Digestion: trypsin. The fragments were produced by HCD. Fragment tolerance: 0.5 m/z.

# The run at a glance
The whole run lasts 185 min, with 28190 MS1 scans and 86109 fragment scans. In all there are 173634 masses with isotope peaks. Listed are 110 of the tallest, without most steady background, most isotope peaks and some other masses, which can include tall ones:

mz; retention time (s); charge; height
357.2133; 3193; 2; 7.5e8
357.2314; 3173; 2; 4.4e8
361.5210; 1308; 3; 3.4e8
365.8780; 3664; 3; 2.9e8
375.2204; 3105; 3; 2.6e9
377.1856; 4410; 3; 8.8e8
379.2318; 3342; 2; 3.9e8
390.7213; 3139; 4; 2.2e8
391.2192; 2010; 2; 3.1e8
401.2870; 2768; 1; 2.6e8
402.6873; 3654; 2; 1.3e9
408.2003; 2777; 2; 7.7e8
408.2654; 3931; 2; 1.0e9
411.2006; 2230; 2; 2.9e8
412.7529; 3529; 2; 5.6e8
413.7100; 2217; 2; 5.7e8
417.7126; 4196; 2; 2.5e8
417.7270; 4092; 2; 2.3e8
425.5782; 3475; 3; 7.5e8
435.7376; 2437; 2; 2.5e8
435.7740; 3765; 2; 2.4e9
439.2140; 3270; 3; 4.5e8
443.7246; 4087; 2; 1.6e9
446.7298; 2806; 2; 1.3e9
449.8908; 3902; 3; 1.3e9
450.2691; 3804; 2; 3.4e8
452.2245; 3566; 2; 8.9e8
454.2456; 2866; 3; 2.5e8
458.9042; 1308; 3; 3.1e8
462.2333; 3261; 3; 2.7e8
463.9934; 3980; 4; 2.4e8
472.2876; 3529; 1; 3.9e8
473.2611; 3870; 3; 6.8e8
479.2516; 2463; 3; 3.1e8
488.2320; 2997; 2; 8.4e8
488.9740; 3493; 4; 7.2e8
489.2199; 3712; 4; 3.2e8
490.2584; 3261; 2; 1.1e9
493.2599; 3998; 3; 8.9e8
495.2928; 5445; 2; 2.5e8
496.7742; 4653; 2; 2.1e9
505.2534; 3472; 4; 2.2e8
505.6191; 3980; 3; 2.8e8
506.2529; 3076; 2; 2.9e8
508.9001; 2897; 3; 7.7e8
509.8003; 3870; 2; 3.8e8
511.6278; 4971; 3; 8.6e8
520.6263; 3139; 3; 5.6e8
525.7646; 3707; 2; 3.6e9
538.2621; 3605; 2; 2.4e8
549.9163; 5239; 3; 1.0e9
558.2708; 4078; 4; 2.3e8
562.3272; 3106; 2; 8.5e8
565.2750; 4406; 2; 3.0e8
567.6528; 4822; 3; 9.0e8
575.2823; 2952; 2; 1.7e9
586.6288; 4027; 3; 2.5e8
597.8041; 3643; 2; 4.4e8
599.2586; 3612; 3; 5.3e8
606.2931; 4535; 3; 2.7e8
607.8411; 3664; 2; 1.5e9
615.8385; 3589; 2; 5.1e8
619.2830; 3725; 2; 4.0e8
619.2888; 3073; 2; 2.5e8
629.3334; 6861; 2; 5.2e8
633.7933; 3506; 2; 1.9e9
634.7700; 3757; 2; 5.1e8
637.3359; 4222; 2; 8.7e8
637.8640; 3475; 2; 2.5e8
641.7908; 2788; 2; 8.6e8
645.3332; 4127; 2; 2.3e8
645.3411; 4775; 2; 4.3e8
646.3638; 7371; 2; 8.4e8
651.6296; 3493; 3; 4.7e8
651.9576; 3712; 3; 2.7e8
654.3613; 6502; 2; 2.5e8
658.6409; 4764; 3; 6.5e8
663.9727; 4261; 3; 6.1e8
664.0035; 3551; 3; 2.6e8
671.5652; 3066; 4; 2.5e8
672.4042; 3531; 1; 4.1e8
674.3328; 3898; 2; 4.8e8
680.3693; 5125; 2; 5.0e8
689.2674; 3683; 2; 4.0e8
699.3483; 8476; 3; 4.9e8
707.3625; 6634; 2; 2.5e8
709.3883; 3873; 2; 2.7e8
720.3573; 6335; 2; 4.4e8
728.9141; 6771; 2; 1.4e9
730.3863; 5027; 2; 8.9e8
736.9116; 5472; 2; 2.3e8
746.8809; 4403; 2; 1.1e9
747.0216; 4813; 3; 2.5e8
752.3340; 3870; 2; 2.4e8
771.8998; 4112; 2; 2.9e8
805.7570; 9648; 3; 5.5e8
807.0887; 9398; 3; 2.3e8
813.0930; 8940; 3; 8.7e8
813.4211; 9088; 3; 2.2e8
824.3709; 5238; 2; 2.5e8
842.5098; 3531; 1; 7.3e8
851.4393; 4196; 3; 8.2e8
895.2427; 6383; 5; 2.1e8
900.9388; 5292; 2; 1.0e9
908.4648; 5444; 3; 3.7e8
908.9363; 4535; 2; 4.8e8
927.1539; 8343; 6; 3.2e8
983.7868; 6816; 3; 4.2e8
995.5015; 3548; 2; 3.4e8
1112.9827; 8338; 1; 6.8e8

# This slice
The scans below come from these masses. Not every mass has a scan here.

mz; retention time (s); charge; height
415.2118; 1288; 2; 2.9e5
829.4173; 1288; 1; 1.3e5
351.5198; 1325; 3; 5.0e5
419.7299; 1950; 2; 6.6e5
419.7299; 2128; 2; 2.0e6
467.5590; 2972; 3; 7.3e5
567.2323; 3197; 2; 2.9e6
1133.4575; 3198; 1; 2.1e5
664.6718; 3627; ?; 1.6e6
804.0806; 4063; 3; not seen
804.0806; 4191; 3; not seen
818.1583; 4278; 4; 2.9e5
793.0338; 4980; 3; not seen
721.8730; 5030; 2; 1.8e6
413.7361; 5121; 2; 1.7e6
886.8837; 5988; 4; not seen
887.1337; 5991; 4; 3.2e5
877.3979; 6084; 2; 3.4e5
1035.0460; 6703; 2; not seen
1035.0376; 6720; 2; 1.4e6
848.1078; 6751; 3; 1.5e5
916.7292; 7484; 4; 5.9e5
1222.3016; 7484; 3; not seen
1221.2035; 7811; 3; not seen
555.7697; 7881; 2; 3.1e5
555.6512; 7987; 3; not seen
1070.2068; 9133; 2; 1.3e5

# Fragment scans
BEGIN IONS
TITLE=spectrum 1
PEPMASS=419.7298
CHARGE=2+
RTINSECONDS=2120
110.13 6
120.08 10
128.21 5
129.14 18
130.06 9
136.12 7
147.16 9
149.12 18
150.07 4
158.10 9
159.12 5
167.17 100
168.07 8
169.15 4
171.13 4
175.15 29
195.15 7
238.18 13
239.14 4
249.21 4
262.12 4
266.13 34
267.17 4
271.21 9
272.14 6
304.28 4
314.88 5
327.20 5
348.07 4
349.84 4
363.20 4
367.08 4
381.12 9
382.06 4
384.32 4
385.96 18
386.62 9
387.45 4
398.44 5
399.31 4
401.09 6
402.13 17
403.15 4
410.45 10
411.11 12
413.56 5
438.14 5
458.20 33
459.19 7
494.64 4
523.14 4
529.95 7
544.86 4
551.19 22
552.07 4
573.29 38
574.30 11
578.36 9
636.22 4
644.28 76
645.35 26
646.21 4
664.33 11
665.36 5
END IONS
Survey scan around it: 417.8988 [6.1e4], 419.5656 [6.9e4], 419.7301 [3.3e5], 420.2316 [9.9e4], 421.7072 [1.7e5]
Proposed peptides: {"H(cam)ADGLLR": "60%", "(cam)-HADGLLR": "25%"}
Marked peaks under the best match: y(1)-NH3 158.10, a(1) 167.17, y(1) 175.15, a(2) 238.18, b(2) 266.13, y(2)-NH3 271.21, b(3)-H2O 363.20, b(3) 381.12, y(3)-NH3 384.32, b(4) 438.14, y(4) 458.20, y(4) M+1 459.19, b(5) 551.19, b(5) M+1 552.07, y(5) 573.29, y(5) M+1 574.30, y(6) 644.28, y(6) M+1 645.35, b(6) 664.33, b(6) M+1 665.36

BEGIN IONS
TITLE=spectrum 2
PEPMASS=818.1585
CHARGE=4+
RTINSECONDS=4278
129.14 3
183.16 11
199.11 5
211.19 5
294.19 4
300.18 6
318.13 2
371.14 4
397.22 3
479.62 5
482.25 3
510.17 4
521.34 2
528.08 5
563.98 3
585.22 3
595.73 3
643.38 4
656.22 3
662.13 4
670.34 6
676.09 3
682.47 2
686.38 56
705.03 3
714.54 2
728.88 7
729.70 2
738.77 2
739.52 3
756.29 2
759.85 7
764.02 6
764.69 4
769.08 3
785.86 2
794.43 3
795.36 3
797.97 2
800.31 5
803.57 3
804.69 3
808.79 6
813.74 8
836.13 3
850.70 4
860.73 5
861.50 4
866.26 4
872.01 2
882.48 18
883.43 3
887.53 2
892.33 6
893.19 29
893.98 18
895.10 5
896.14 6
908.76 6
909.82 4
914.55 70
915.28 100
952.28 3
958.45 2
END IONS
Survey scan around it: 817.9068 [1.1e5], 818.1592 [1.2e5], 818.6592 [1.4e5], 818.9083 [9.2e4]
Proposed peptides: {"ESTPIPPAAENKLHPASGADSKDWLAGPHM(ox)K picked at isotope +1": "90%"}
Marked peaks: y(2) 294.19, b(3) 318.13, y(5) 585.22, y(6) 656.22, parent-H2O++++ 813.74, y(25)+++ 882.48, y(26)+++ or b(27)+++ 914.55

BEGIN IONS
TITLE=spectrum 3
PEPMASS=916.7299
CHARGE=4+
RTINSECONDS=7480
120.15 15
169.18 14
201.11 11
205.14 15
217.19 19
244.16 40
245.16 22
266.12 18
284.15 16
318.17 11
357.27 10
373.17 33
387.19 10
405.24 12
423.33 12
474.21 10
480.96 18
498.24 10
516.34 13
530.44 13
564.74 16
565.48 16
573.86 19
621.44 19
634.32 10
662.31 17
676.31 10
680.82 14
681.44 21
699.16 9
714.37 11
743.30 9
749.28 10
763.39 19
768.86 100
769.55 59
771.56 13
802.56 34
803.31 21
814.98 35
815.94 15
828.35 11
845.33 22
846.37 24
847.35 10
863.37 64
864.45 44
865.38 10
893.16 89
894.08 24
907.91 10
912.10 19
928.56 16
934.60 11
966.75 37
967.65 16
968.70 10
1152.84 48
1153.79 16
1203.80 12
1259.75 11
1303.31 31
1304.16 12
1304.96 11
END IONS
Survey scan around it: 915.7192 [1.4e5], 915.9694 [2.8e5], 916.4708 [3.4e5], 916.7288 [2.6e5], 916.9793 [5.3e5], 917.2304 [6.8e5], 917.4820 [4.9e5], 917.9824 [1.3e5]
Proposed peptides: {"FGLSSGLSNPVSLTPFQFGVSNLGQEEKKEELPK": "99%"}
Marked peaks: F immonium 120.15, b(2) 205.14, y(2) 244.16, b(3) 318.17, y(3) 357.27, b(4)-H2O 387.19, b(4) 405.24, b(5)-H2O 474.21, y(9)++ 565.48, a(7) 634.32, b(7) 662.31, y(12)++ 714.37, y(6) 743.30, b(8) 749.28, y(20)+++ 768.86, y(13)++ 771.56, y(21)+++ 802.56, y(14)++ 814.98, b(9)-H2O 845.33, b(9)-NH3 846.37, b(9)-NH3 M+1 847.35, b(9) 863.37, b(9) M+1 864.45, y(16)++ 893.16, y(25)+++ 934.60, y(17)++ 966.75, y(20)++ 1152.84, b(13) or y(22)++ 1259.75, y(23)++ 1303.31

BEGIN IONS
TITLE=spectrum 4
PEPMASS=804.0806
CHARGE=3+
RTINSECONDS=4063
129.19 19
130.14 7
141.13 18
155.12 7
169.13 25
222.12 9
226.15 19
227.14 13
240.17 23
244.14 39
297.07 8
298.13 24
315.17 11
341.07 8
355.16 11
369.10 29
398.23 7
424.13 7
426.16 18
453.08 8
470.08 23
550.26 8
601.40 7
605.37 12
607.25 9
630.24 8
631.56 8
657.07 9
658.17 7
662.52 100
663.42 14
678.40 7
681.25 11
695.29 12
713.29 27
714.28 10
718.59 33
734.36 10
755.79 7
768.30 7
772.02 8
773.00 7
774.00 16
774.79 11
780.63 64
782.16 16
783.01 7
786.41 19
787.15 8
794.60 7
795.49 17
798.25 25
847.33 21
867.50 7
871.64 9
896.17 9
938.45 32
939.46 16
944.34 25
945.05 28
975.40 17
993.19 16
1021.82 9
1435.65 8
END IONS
Proposed peptides: {"APAEGPPGGIQPEAAEPKPTAEAPK": "99%"}
Marked peaks: a(2) 141.13, b(2) 169.13, b(3)-H2O 222.12, y(2)-H2O 226.15, b(3) 240.17, y(2) 244.14, y(3)-H2O 297.07, y(3)-NH3 298.13, y(3) 315.17, a(4) 341.07, b(4) 369.10, b(10)++ 424.13, b(5) 426.16, b(13)++ 601.40, y(12)++ 605.37, y(19)+++ 630.24, y(20)+++ 662.52, y(21)+++ 681.25, y(7)-H2O 695.29, y(7) 713.29, y(7) M+1 714.28, y(14)++ 718.59, b(9) 734.36, y(24)+++ 780.63, y(15)++ 782.16, parent-H2O+++ 798.25, b(10) 847.33, y(17)++ 867.50, y(18)++ 896.17, y(9) 938.45, y(9) M+1 939.46, y(19)++ 944.34, b(11) 975.40, y(20)++ 993.19, y(21)++ 1021.82, y(14) 1435.65

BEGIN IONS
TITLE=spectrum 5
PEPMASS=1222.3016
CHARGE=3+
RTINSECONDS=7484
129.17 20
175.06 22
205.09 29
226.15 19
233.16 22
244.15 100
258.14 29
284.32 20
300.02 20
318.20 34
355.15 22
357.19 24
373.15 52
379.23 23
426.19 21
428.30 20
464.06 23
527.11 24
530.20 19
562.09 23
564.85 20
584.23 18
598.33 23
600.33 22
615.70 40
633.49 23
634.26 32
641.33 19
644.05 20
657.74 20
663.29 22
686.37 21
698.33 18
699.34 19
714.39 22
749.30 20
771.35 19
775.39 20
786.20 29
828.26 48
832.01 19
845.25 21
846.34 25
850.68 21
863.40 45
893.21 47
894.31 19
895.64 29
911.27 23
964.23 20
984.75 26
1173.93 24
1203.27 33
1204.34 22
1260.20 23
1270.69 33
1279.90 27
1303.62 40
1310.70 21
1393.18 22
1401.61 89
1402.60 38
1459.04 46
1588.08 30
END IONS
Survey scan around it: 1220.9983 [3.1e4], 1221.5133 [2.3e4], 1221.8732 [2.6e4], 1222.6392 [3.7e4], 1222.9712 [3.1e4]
Proposed peptides: {"FGLSSGLSNPVSLTPFQFGVSNLGQEEKKEELPK picked at isotope +1": "35%", "FGLSSGLSNPVSLTPFQFGVSN(deam)LGQEEKKEELPK": "30%", "FGLSSGLSNPVSLTPFQ(deam)FGVSNLGQEEKKEELPK": "15%"}
Marked peaks under the best match: y(1)-H2O 129.17, b(2) 205.09, y(2)-H2O 226.15, y(2) 244.15, b(3) 318.20, y(3) 357.19, y(5)-NH3 598.33, y(12)++ 714.39, b(8) 749.30, y(13)++ 771.35, b(9)-NH3 846.34, b(9) 863.40, y(16)++ 893.21, y(21)++ 1203.27, y(23)++ 1303.62, y(25)++ 1401.61

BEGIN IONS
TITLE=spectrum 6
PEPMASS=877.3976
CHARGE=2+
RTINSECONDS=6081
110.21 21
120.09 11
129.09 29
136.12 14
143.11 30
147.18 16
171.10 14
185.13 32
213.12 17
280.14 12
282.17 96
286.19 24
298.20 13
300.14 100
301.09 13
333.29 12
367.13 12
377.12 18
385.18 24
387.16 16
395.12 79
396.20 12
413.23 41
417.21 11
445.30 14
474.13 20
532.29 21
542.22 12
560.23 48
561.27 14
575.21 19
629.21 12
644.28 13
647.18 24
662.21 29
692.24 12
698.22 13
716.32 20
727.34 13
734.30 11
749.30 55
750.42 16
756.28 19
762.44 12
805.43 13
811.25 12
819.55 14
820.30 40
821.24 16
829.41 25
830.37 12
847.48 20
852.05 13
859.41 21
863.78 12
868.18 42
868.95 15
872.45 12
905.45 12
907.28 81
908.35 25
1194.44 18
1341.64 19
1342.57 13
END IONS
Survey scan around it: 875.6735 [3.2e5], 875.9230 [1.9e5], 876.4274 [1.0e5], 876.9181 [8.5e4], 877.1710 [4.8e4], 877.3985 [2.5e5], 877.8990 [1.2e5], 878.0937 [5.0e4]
Proposed peptides: {"DPSLFSSLSASSTSSHGS": "99%"}
Marked peaks: F immonium 120.09, a(2) 185.13, b(2) 213.12, b(3)-H2O 282.17, y(3) 300.14, a(4) 385.18, y(4) 387.16, b(4)-H2O 395.12, b(4)-H2O M+1 396.20, b(4) 413.23, y(5) 474.13, a(5) 532.29, b(5)-H2O 542.22, b(5) 560.23, b(5) M+1 561.27, y(6) 575.21, b(6)-H2O 629.21, b(6) 647.18, y(7) 662.21, b(7)-H2O 716.32, b(7) 734.30, y(8) 749.30, y(8) M+1 750.42, y(9) 820.30, y(9) M+1 821.24, b(8)-H2O 829.41, b(8)-H2O M+1 830.37, b(8) 847.48, parent-H2O++ 868.18, y(10) 907.28, y(10) M+1 908.35, y(13) 1194.44, y(14) 1341.64, y(14) M+1 1342.57

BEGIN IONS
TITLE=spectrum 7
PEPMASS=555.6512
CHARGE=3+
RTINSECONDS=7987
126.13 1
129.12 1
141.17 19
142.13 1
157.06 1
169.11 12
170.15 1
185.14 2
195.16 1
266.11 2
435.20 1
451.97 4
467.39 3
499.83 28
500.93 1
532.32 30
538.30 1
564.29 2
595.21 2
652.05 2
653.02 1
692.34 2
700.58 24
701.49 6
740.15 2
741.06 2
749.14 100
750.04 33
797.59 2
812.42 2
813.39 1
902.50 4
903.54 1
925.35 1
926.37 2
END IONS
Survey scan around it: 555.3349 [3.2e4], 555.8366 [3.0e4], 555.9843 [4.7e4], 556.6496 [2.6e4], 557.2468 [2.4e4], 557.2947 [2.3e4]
Proposed peptides: {"APPPSLAEPLKELFR": "99%"}
Marked peaks: a(2) 141.17, b(2) 169.11, y(7)++ 451.97, y(12)+++ 467.39, y(13)+++ 499.83, y(14)+++ 532.32, y(5) 692.34, y(12)++ 700.58, y(13)++ 749.14, y(7) 902.50, y(7) M+1 903.54

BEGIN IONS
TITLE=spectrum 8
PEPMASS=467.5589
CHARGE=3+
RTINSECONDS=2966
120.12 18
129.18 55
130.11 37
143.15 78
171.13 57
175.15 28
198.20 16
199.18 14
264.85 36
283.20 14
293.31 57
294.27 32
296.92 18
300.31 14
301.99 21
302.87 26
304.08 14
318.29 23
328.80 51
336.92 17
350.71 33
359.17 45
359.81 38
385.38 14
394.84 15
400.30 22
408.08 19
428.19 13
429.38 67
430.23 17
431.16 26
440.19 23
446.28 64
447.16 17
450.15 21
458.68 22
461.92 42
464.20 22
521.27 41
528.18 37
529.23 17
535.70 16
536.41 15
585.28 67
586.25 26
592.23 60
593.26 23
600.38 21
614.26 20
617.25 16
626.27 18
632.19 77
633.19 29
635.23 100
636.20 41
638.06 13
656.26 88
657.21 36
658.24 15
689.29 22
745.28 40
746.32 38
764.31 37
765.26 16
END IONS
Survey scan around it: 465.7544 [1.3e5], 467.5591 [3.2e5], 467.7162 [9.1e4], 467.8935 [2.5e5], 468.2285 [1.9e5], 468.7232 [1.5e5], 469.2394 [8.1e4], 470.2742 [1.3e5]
Proposed peptides: {"DSKDWLAGPHM(ox)K": "99%"}
Marked peaks: y(6)++ 328.80, y(7)++ 385.38, b(8)-H2O++ or b(4)-H2O 428.19, y(11)+++ 429.38, y(3) 431.16, b(4) 446.28, b(4) M+1 447.16, y(4) 528.18, y(4) M+1 529.23, y(9)++ 535.70, y(5) 585.28, y(5) M+1 586.25, b(5) 632.19, b(5) M+1 633.19, y(6) 656.26, y(6) M+1 657.21, b(6) 745.28

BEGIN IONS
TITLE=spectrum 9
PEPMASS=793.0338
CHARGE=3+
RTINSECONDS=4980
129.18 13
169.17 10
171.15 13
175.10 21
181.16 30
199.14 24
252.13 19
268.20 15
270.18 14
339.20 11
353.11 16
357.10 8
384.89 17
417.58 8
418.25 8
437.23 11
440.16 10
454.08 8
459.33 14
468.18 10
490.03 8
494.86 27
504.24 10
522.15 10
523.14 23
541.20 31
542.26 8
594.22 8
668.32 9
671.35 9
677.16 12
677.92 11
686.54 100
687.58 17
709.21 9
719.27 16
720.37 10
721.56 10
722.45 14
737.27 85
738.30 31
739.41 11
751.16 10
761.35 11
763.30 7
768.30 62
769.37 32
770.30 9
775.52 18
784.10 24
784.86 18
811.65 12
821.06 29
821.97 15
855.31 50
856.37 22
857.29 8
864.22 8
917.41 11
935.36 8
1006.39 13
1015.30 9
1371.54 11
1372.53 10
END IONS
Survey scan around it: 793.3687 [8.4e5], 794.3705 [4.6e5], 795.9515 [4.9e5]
Proposed peptides: {"SQHSTPVPTAPTSAC(cam)SPSFFDR": "99%"}
Marked peaks: y(1) 175.10, b(3) 353.11, y(6)++ 384.89, b(8)++ 417.58, y(3) 437.23, b(4) 440.16, b(9)++ 468.18, b(10)++ 504.24, b(5)-H2O 523.14, b(5) 541.20, b(5) M+1 542.26, b(12)-NH3++ or b(12)-H2O++ 594.22, y(5) 671.35, y(12)++ 686.54, b(7)-H2O 719.27, b(7)-H2O M+1 720.37, b(7) 737.27, b(7) M+1 738.30, y(14)-H2O++ 763.30, y(6) 768.30, y(6) M+1 769.37, y(15)++ 821.06, y(7) 855.31, y(7) M+1 856.37, b(9)-H2O 917.41, b(9) 935.36, b(10) 1006.39, y(8) 1015.30, y(12) 1371.54, y(12) M+1 1372.53

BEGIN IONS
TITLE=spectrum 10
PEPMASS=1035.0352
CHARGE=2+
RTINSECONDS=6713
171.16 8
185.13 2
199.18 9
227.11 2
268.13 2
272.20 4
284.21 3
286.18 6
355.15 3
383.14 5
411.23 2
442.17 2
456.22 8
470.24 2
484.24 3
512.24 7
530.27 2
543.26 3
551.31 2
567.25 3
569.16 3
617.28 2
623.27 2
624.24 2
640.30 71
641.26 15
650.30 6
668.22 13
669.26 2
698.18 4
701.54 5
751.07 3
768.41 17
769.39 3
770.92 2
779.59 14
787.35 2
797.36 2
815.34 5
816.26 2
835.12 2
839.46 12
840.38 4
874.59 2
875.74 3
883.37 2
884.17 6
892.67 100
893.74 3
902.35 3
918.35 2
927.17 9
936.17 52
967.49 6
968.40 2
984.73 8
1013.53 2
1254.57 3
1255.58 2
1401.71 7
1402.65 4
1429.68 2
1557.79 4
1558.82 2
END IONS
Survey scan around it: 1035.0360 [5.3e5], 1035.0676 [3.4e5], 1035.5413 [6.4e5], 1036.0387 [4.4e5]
Proposed peptides: {"TPSPEGVFSSLQAKPSPSPR": "99%"}
Marked peaks: a(2) 171.16, b(2) 199.18, b(3)-H2O 268.13, y(2) 272.20, b(3) 286.18, a(4) 355.15, b(4) 383.14, y(4) 456.22, a(5) 484.24, b(5) 512.24, y(5) 543.26, b(6)-H2O 551.31, b(6) 569.16, y(6)-NH3 623.27, y(6) 640.30, y(6) M+1 641.26, b(7)-H2O 650.30, b(7) 668.22, b(7) M+1 669.26, y(13)++ 701.54, y(14)++ 751.07, y(7) 768.41, y(7) M+1 769.39, y(15)++ 779.59, b(8)-H2O 797.36, b(8) 815.34, b(8) M+1 816.26, y(8) 839.46, y(8) M+1 840.38, y(17)++ 892.67, b(9) 902.35, y(18)-H2O++ 927.17, y(18)++ 936.17, y(9) 967.49, y(9) M+1 968.40, y(19)++ 984.73, y(12) 1254.57, y(12) M+1 1255.58, b(14) 1429.68, y(15) 1557.79, y(15) M+1 1558.82

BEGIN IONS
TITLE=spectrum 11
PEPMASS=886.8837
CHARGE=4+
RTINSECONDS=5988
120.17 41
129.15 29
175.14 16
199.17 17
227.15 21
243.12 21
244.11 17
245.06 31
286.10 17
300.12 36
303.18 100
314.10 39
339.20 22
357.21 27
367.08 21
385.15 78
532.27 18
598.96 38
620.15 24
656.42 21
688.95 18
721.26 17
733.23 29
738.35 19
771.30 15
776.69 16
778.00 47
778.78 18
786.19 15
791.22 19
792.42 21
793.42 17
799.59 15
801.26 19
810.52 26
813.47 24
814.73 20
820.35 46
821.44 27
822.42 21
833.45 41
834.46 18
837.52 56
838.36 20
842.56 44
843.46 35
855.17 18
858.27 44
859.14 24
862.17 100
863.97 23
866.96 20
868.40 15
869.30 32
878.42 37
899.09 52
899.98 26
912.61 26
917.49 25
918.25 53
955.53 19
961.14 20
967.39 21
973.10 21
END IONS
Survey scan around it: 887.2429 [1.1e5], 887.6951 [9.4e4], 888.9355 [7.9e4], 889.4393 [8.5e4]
Proposed peptides: {"EDSAFDEYC(cam)NKNQFLENEDTKFSLSDDQR": "99%"}
Marked peaks: F immonium 120.17, y(1) 175.14, b(2) 245.06, y(2)-NH3 286.10, y(2) 303.18, b(3)-H2O 314.10, b(4)-H2O 385.15, b(5)-H2O 532.27, y(10)++ 598.96, y(5) 620.15, y(11)++ 656.42, y(6) 733.23, y(13)++ 778.00, b(13)++ 801.26, y(7) 820.35, y(7) M+1 821.44, y(14)++ 842.56, y(15)++ 899.09, y(8) 967.39

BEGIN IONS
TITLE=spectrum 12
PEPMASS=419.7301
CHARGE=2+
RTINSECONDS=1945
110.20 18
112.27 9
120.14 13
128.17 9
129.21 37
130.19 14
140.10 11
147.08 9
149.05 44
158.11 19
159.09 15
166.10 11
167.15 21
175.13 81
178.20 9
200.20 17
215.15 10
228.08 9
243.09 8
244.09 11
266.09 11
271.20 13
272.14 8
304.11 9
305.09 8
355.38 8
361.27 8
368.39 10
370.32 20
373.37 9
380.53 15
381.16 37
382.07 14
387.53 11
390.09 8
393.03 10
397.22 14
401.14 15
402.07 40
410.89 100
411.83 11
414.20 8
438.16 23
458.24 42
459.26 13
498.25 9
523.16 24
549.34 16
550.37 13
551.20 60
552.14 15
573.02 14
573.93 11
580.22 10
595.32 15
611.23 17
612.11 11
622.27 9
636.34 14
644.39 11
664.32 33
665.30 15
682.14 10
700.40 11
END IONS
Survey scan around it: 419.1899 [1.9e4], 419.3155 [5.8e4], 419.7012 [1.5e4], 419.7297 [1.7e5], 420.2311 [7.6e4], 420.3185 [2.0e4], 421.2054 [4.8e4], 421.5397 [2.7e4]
Proposed peptides: {"H(cam)ADGLLR": "45%", "(cam)-HADGLLR": "45%"}
Marked peaks under the best match: y(1)-NH3 158.11, a(1) 167.15, y(1) 175.13, b(2) 266.09, y(2)-NH3 271.20, b(3) 381.16, parent-H2O++ 410.89, b(4) 438.16, y(4) 458.24, y(4) M+1 459.26, b(5) 551.20, b(5) M+1 552.14, y(6) 644.39, b(6) 664.32, b(6) M+1 665.30

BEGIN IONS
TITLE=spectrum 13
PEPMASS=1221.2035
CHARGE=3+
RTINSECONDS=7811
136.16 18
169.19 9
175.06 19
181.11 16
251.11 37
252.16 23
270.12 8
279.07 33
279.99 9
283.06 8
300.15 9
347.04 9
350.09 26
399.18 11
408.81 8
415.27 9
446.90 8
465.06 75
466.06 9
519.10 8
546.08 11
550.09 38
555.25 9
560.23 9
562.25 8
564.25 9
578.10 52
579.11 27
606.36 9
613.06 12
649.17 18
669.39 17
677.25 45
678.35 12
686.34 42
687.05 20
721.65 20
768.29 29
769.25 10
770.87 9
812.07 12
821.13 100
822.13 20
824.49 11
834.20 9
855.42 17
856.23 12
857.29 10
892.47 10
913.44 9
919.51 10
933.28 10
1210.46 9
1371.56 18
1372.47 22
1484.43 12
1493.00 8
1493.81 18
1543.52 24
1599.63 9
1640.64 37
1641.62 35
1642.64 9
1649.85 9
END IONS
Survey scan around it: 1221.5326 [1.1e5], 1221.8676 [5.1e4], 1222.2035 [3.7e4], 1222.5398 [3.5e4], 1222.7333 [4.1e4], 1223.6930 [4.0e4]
Against scan 9, the neutral mass is about 1284.51 Da heavier. Shared peaks include that scan's y(1), y(6), y(7), y(12), y(12)++ and y(15)++.
Proposed peptides: {"DYADLVFDC(cam)ADSQHSTPVPTAPTSAC(cam)SPSFFDR": "90%"}
Marked peaks: Y immonium 136.16, y(1) 175.06, a(2) 251.11, b(2) 279.07, b(3) 350.09, b(4) 465.06, b(4) M+1 466.06, b(5)-H2O 560.23, b(5) 578.10, b(6) 677.25, b(6) M+1 678.35, y(12)++ 686.34, y(20)+++ or y(13)++ 721.65, y(6) 768.29, y(6) M+1 769.25, y(15)++ 821.13, y(7) 855.42, y(7) M+1 856.23, b(16)++ 913.44, y(12) 1371.56, b(12) 1372.47, y(27)++ 1493.00, y(14) 1543.52, y(29)++ 1599.63, y(15) 1640.64, y(15) M+1 1641.62

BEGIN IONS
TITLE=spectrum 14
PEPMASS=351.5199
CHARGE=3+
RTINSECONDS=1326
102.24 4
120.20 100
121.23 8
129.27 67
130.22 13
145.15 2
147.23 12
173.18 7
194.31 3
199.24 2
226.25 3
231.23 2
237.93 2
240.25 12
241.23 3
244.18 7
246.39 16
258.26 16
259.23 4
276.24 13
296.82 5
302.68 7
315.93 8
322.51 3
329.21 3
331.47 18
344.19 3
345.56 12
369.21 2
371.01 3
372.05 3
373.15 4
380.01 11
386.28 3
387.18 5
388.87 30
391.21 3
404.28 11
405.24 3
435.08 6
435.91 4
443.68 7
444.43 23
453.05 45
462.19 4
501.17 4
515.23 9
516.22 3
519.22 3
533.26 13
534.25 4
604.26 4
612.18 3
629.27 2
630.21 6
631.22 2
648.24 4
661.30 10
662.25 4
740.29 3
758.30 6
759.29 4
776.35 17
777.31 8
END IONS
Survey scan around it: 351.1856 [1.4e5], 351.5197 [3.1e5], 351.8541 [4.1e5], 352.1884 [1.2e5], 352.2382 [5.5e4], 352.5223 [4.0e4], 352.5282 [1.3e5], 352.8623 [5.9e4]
Proposed peptides: unknown

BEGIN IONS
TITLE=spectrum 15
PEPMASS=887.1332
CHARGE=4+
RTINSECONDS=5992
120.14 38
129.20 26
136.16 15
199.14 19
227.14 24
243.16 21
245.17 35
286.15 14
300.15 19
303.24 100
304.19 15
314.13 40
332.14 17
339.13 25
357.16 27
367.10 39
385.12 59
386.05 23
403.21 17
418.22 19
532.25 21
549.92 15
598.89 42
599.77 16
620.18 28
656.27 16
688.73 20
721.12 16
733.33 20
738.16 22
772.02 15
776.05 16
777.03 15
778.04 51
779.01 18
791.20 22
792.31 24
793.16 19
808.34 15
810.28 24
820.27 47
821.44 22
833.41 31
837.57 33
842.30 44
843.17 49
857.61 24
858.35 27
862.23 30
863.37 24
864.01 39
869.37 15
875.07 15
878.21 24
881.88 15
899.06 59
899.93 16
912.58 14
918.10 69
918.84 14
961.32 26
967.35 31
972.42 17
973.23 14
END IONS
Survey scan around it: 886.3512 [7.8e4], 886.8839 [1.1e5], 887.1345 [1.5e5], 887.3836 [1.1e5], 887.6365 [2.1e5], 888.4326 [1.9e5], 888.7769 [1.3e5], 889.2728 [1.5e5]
Proposed peptides: {"EDSAFDEYC(cam)NKNQFLENEDTKFSLSDDQR picked at isotope +1": "98%"}
Marked peaks: F immonium 120.14, Y immonium 136.16, y(2) 303.24, b(3) 332.14, y(6)++ 367.10, b(4) 403.21, y(3) 418.22, y(10)++ 598.89, y(5) 620.18, y(11)++ 656.27, y(6) 733.33, y(13)++ 778.04, y(7) 820.27, y(7) M+1 821.44, y(14)++ 842.30, b(14)++ 875.07, y(15)++ 899.06, y(8) 967.35, y(16)++ 972.42

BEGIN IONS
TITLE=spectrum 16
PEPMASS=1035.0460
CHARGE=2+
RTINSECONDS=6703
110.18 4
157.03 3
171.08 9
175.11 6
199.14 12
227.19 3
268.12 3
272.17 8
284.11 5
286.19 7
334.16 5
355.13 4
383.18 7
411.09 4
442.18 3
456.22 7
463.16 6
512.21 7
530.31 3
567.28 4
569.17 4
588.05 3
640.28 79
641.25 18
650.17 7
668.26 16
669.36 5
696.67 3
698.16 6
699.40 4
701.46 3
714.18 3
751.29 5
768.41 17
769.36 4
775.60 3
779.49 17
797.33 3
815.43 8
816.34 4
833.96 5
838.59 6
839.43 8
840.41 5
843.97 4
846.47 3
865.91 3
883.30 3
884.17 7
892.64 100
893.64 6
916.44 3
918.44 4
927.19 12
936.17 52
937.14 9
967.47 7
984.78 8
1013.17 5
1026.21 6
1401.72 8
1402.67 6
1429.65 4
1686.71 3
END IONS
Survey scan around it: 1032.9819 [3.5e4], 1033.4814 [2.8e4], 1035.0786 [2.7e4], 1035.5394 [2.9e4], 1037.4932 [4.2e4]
The same precursor as scan 10 and at about the same time. Recurring here: scan 10's y(7), y(8), y(9), y(13)++, y(15)++, y(17)++, y(18)++ and y(19)++.
Proposed peptides: {"TPSPEGVFSSLQAKPSPSPR": "90%"}
Marked peaks: y(1)-H2O 157.03, a(2) 171.08, y(1) 175.11, b(2) 199.14, b(3)-H2O 268.12, y(2) 272.17, b(3) 286.19, a(4) 355.13, b(4) 383.18, y(4) 456.22, b(5) 512.21, b(6) 569.17, y(6) 640.28, y(6) M+1 641.25, b(7)-H2O 650.17, b(7) 668.26, b(7) M+1 669.36, y(13)++ 701.46, y(7) 768.41, y(7) M+1 769.36, y(15)++ 779.49, b(8)-H2O 797.33, b(8) 815.43, b(8) M+1 816.34, y(8) 839.43, y(8) M+1 840.41, y(16)++ 843.97, y(17)++ 892.64, y(18)-H2O++ 927.19, y(18)++ 936.17, y(9) 967.47, y(19)++ 984.78, parent-H2O++ 1026.21, b(14) 1429.65, y(16) 1686.71

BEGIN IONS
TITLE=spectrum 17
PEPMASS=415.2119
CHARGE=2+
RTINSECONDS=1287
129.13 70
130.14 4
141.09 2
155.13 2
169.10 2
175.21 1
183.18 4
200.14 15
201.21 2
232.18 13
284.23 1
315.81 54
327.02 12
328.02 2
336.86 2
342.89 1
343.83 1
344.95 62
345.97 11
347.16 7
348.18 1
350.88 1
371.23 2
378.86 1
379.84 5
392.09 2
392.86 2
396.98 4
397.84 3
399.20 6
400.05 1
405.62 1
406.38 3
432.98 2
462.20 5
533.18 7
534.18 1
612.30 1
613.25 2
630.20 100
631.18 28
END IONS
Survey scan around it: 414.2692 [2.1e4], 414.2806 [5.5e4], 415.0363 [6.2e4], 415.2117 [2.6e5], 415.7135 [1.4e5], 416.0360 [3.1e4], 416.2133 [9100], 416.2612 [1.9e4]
Proposed peptides: {"AKPADDGR": "99%"}
Marked peaks: b(2)-NH3 183.18, b(2) 200.14, y(2) 232.18, y(6)++ 315.81, y(3) 347.16, y(7)++ 379.84, parent-H2O++ 406.38, y(4) 462.20, y(5) 533.18, y(5) M+1 534.18, y(6) 630.20, y(6) M+1 631.18

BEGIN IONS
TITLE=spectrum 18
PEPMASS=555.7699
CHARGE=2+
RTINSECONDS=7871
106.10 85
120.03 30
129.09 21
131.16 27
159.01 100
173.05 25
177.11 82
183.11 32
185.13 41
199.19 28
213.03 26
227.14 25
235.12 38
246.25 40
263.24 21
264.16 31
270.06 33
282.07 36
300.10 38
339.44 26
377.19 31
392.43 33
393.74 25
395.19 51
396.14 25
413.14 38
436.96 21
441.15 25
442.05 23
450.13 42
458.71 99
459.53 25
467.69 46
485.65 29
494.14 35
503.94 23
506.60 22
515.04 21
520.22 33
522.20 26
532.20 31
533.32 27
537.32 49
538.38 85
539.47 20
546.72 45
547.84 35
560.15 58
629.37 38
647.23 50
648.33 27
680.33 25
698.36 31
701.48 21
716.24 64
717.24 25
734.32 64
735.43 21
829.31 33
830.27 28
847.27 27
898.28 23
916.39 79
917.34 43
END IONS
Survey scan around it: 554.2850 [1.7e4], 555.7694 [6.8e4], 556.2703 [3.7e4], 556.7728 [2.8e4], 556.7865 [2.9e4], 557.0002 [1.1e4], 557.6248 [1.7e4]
Relative to scan 6, the neutral mass is about 643.26 Da lighter. The peaks in common include scan 6's b(2), b(4), b(5), b(6), b(7) and b(8). Moved by the same mass: scan 6's y(8) to 106.10 (y(1) here), y(9) to 177.11 (y(2) here), y(10) to 264.16 (y(3) here), y(14) to 698.36 (y(7) here).
Proposed peptides: {"DPSLFSSLSAS": "99%"}
Marked peaks: y(1) 106.10, F immonium 120.03, y(2) 177.11, a(2) 185.13, b(2) 213.03, y(3) 264.16, b(3)-H2O 282.07, b(3) 300.10, y(4) 377.19, b(4)-H2O 395.19, b(4) 413.14, parent-H2O++ 546.72, b(5) 560.15, b(6) 647.23, b(6) M+1 648.33, y(7)-H2O 680.33, y(7) 698.36, b(7) 734.32, b(7) M+1 735.43, b(8) 847.27, y(9) 898.28

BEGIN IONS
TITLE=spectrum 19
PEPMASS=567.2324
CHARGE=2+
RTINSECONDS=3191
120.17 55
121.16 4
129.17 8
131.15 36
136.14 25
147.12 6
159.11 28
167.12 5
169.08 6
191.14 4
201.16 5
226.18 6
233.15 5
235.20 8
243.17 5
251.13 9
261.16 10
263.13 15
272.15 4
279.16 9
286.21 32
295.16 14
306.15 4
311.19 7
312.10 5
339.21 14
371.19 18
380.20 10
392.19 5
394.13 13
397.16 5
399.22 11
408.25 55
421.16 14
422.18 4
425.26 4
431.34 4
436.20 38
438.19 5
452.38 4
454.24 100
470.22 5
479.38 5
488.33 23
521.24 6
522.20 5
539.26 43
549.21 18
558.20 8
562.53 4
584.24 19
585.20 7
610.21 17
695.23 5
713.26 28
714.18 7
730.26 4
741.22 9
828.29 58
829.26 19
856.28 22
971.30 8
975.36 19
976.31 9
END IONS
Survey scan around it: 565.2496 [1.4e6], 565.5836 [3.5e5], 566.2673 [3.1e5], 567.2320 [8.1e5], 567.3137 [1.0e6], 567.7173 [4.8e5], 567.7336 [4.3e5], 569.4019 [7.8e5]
Proposed peptides: {"SAFDEYC(cam)NK": "99%"}
Marked peaks: F immonium 120.17, y(1)-H2O 129.17, a(2) 131.15, Y immonium 136.14, y(1) 147.12, b(2) 159.11, y(2)-H2O 243.17, y(2) 261.16, b(3) 306.15, y(3) or b(4) 421.16, y(7)++ 488.33, parent-H2O++ 558.20, y(4) 584.24, y(4) M+1 585.20, y(5) or b(6) 713.26, y(6) 828.29, y(6) M+1 829.26, y(7) 975.36, y(7) M+1 976.31

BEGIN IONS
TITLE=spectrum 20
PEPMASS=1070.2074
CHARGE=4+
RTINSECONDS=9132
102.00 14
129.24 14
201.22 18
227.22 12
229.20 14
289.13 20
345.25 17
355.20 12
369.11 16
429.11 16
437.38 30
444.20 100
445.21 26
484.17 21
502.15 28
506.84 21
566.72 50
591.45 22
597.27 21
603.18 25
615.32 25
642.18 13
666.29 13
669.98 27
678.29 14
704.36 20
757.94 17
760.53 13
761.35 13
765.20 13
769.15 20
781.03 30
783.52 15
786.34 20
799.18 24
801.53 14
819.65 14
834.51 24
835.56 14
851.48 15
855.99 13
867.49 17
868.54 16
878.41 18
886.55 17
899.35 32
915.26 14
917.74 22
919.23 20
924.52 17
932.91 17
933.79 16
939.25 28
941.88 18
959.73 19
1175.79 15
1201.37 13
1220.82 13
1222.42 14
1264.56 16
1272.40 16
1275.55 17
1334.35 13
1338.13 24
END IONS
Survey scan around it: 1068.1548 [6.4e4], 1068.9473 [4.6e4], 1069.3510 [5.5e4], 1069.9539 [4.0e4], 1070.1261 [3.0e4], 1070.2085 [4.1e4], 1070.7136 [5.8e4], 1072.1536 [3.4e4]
Proposed peptides: {"TASLELGEDDDEQEDDDIEYFC(cam)QAVGEAPSEDLFPEAK picked at isotope +1": "90%"}
Marked peaks: b(4)-H2O 355.20, y(4) 444.20, y(4) M+1 445.21, b(5)-H2O 484.17, b(5) 502.15, y(10)++ 566.72, b(6)-H2O 597.27, b(6) 615.32, y(6) 704.36, b(9)-NH3 899.35, y(17)++ 924.52, b(12) 1275.55

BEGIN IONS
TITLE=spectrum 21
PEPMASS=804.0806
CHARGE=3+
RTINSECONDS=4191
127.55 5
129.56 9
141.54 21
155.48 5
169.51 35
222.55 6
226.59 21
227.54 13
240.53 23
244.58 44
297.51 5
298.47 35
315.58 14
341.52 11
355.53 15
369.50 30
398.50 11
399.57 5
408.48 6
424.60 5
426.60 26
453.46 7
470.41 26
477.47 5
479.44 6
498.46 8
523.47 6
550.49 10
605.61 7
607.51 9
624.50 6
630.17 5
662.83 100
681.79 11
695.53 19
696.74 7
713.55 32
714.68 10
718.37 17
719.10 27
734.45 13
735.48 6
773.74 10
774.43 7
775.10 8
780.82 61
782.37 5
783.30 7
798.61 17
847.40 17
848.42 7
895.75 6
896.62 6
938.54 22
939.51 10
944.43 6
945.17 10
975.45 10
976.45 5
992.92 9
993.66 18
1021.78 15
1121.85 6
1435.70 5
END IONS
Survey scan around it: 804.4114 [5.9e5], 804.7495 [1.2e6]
The same precursor as scan 4, but 2 min later. Recurring here: that scan's b(9), y(2), y(3), y(7), y(12)++, y(20)+++, y(21)++ and y(24)+++.
Proposed peptides: {"APAEGPPGGIQPEAAEPKPTAEAPK": "99%"}
Marked peaks: y(1)-H2O 129.56, a(2) 141.54, b(2) 169.51, b(3)-H2O 222.55, y(2)-H2O 226.59, b(3) 240.53, y(2) 244.58, y(3)-H2O 297.51, y(3)-NH3 298.47, y(3) 315.58, a(4) 341.52, b(4) 369.50, b(5)-H2O 408.48, b(5) 426.60, b(6) 523.47, y(12)++ 605.61, y(20)+++ 662.83, y(21)+++ 681.79, y(7) 713.55, y(7) M+1 714.68, b(9) 734.45, b(9) M+1 735.48, y(15)-H2O++ 773.74, y(24)+++ 780.82, b(21)-H2O++ 975.45, y(21)++ 1021.78

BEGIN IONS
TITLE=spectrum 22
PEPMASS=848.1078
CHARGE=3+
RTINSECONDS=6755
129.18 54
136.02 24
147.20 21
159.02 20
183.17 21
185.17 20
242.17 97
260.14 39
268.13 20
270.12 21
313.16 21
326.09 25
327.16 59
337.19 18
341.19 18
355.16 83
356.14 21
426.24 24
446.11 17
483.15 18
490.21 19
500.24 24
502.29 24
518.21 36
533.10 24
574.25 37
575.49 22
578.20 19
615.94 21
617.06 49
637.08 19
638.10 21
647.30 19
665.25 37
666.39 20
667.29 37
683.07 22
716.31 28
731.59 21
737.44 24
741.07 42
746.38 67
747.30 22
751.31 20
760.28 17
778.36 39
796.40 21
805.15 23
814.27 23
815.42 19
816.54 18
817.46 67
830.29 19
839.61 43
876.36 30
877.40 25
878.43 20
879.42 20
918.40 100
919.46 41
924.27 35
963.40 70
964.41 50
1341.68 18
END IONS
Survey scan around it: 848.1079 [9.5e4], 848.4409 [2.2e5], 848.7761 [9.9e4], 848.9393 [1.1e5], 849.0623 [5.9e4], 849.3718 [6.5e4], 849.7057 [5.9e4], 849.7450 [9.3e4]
Proposed peptides: {"LKIPSQPLDASASGDVSC(cam)VDEILK": "99%"}
Marked peaks: b(2) 242.17, y(2) 260.14, b(5)++ 270.12, a(3) 327.16, b(3)-H2O 337.19, b(3) 355.16, y(4) 502.29, y(5) 617.06, b(6) 667.29, y(6) 716.31, b(15)++ 741.07, b(7)-H2O 746.38, y(7) 876.36, y(8) 963.40, y(8) M+1 964.41

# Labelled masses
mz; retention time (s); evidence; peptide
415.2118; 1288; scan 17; AKPADDGR
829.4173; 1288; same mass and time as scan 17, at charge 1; AKPADDGR
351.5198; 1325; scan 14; unknown
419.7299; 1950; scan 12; H(cam)ADGLLR (site uncertain)
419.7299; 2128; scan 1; H(cam)ADGLLR (site uncertain)
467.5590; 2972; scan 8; DSKDWLAGPHM(ox)K
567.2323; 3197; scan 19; SAFDEYC(cam)NK
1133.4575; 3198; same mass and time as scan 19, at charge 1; SAFDEYC(cam)NK
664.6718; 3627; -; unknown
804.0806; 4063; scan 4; APAEGPPGGIQPEAAEPKPTAEAPK
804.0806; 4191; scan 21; APAEGPPGGIQPEAAEPKPTAEAPK
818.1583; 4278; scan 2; ESTPIPPAAENKLHPASGADSKDWLAGPHM(ox)K picked at isotope +1
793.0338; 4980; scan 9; SQHSTPVPTAPTSAC(cam)SPSFFDR
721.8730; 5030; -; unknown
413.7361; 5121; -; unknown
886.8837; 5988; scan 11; EDSAFDEYC(cam)NKNQFLENEDTKFSLSDDQR
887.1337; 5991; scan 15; EDSAFDEYC(cam)NKNQFLENEDTKFSLSDDQR picked at isotope +1
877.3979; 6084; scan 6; DPSLFSSLSASSTSSHGS
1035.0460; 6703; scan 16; TPSPEGVFSSLQAKPSPSPR
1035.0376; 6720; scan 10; TPSPEGVFSSLQAKPSPSPR
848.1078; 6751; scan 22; LKIPSQPLDASASGDVSC(cam)VDEILK
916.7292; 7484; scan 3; FGLSSGLSNPVSLTPFQFGVSNLGQEEKKEELPK
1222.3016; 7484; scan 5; FGLSSGLSNPVSLTPFQFGVSNLGQEEKKEELPK picked at isotope +1 (modification uncertain)
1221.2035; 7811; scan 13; DYADLVFDC(cam)ADSQHSTPVPTAPTSAC(cam)SPSFFDR
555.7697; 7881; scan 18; DPSLFSSLSAS
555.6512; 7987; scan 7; APPPSLAEPLKELFR
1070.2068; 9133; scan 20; TASLELGEDDDEQEDDDIEYFC(cam)QAVGEAPSEDLFPEAK picked at isotope +1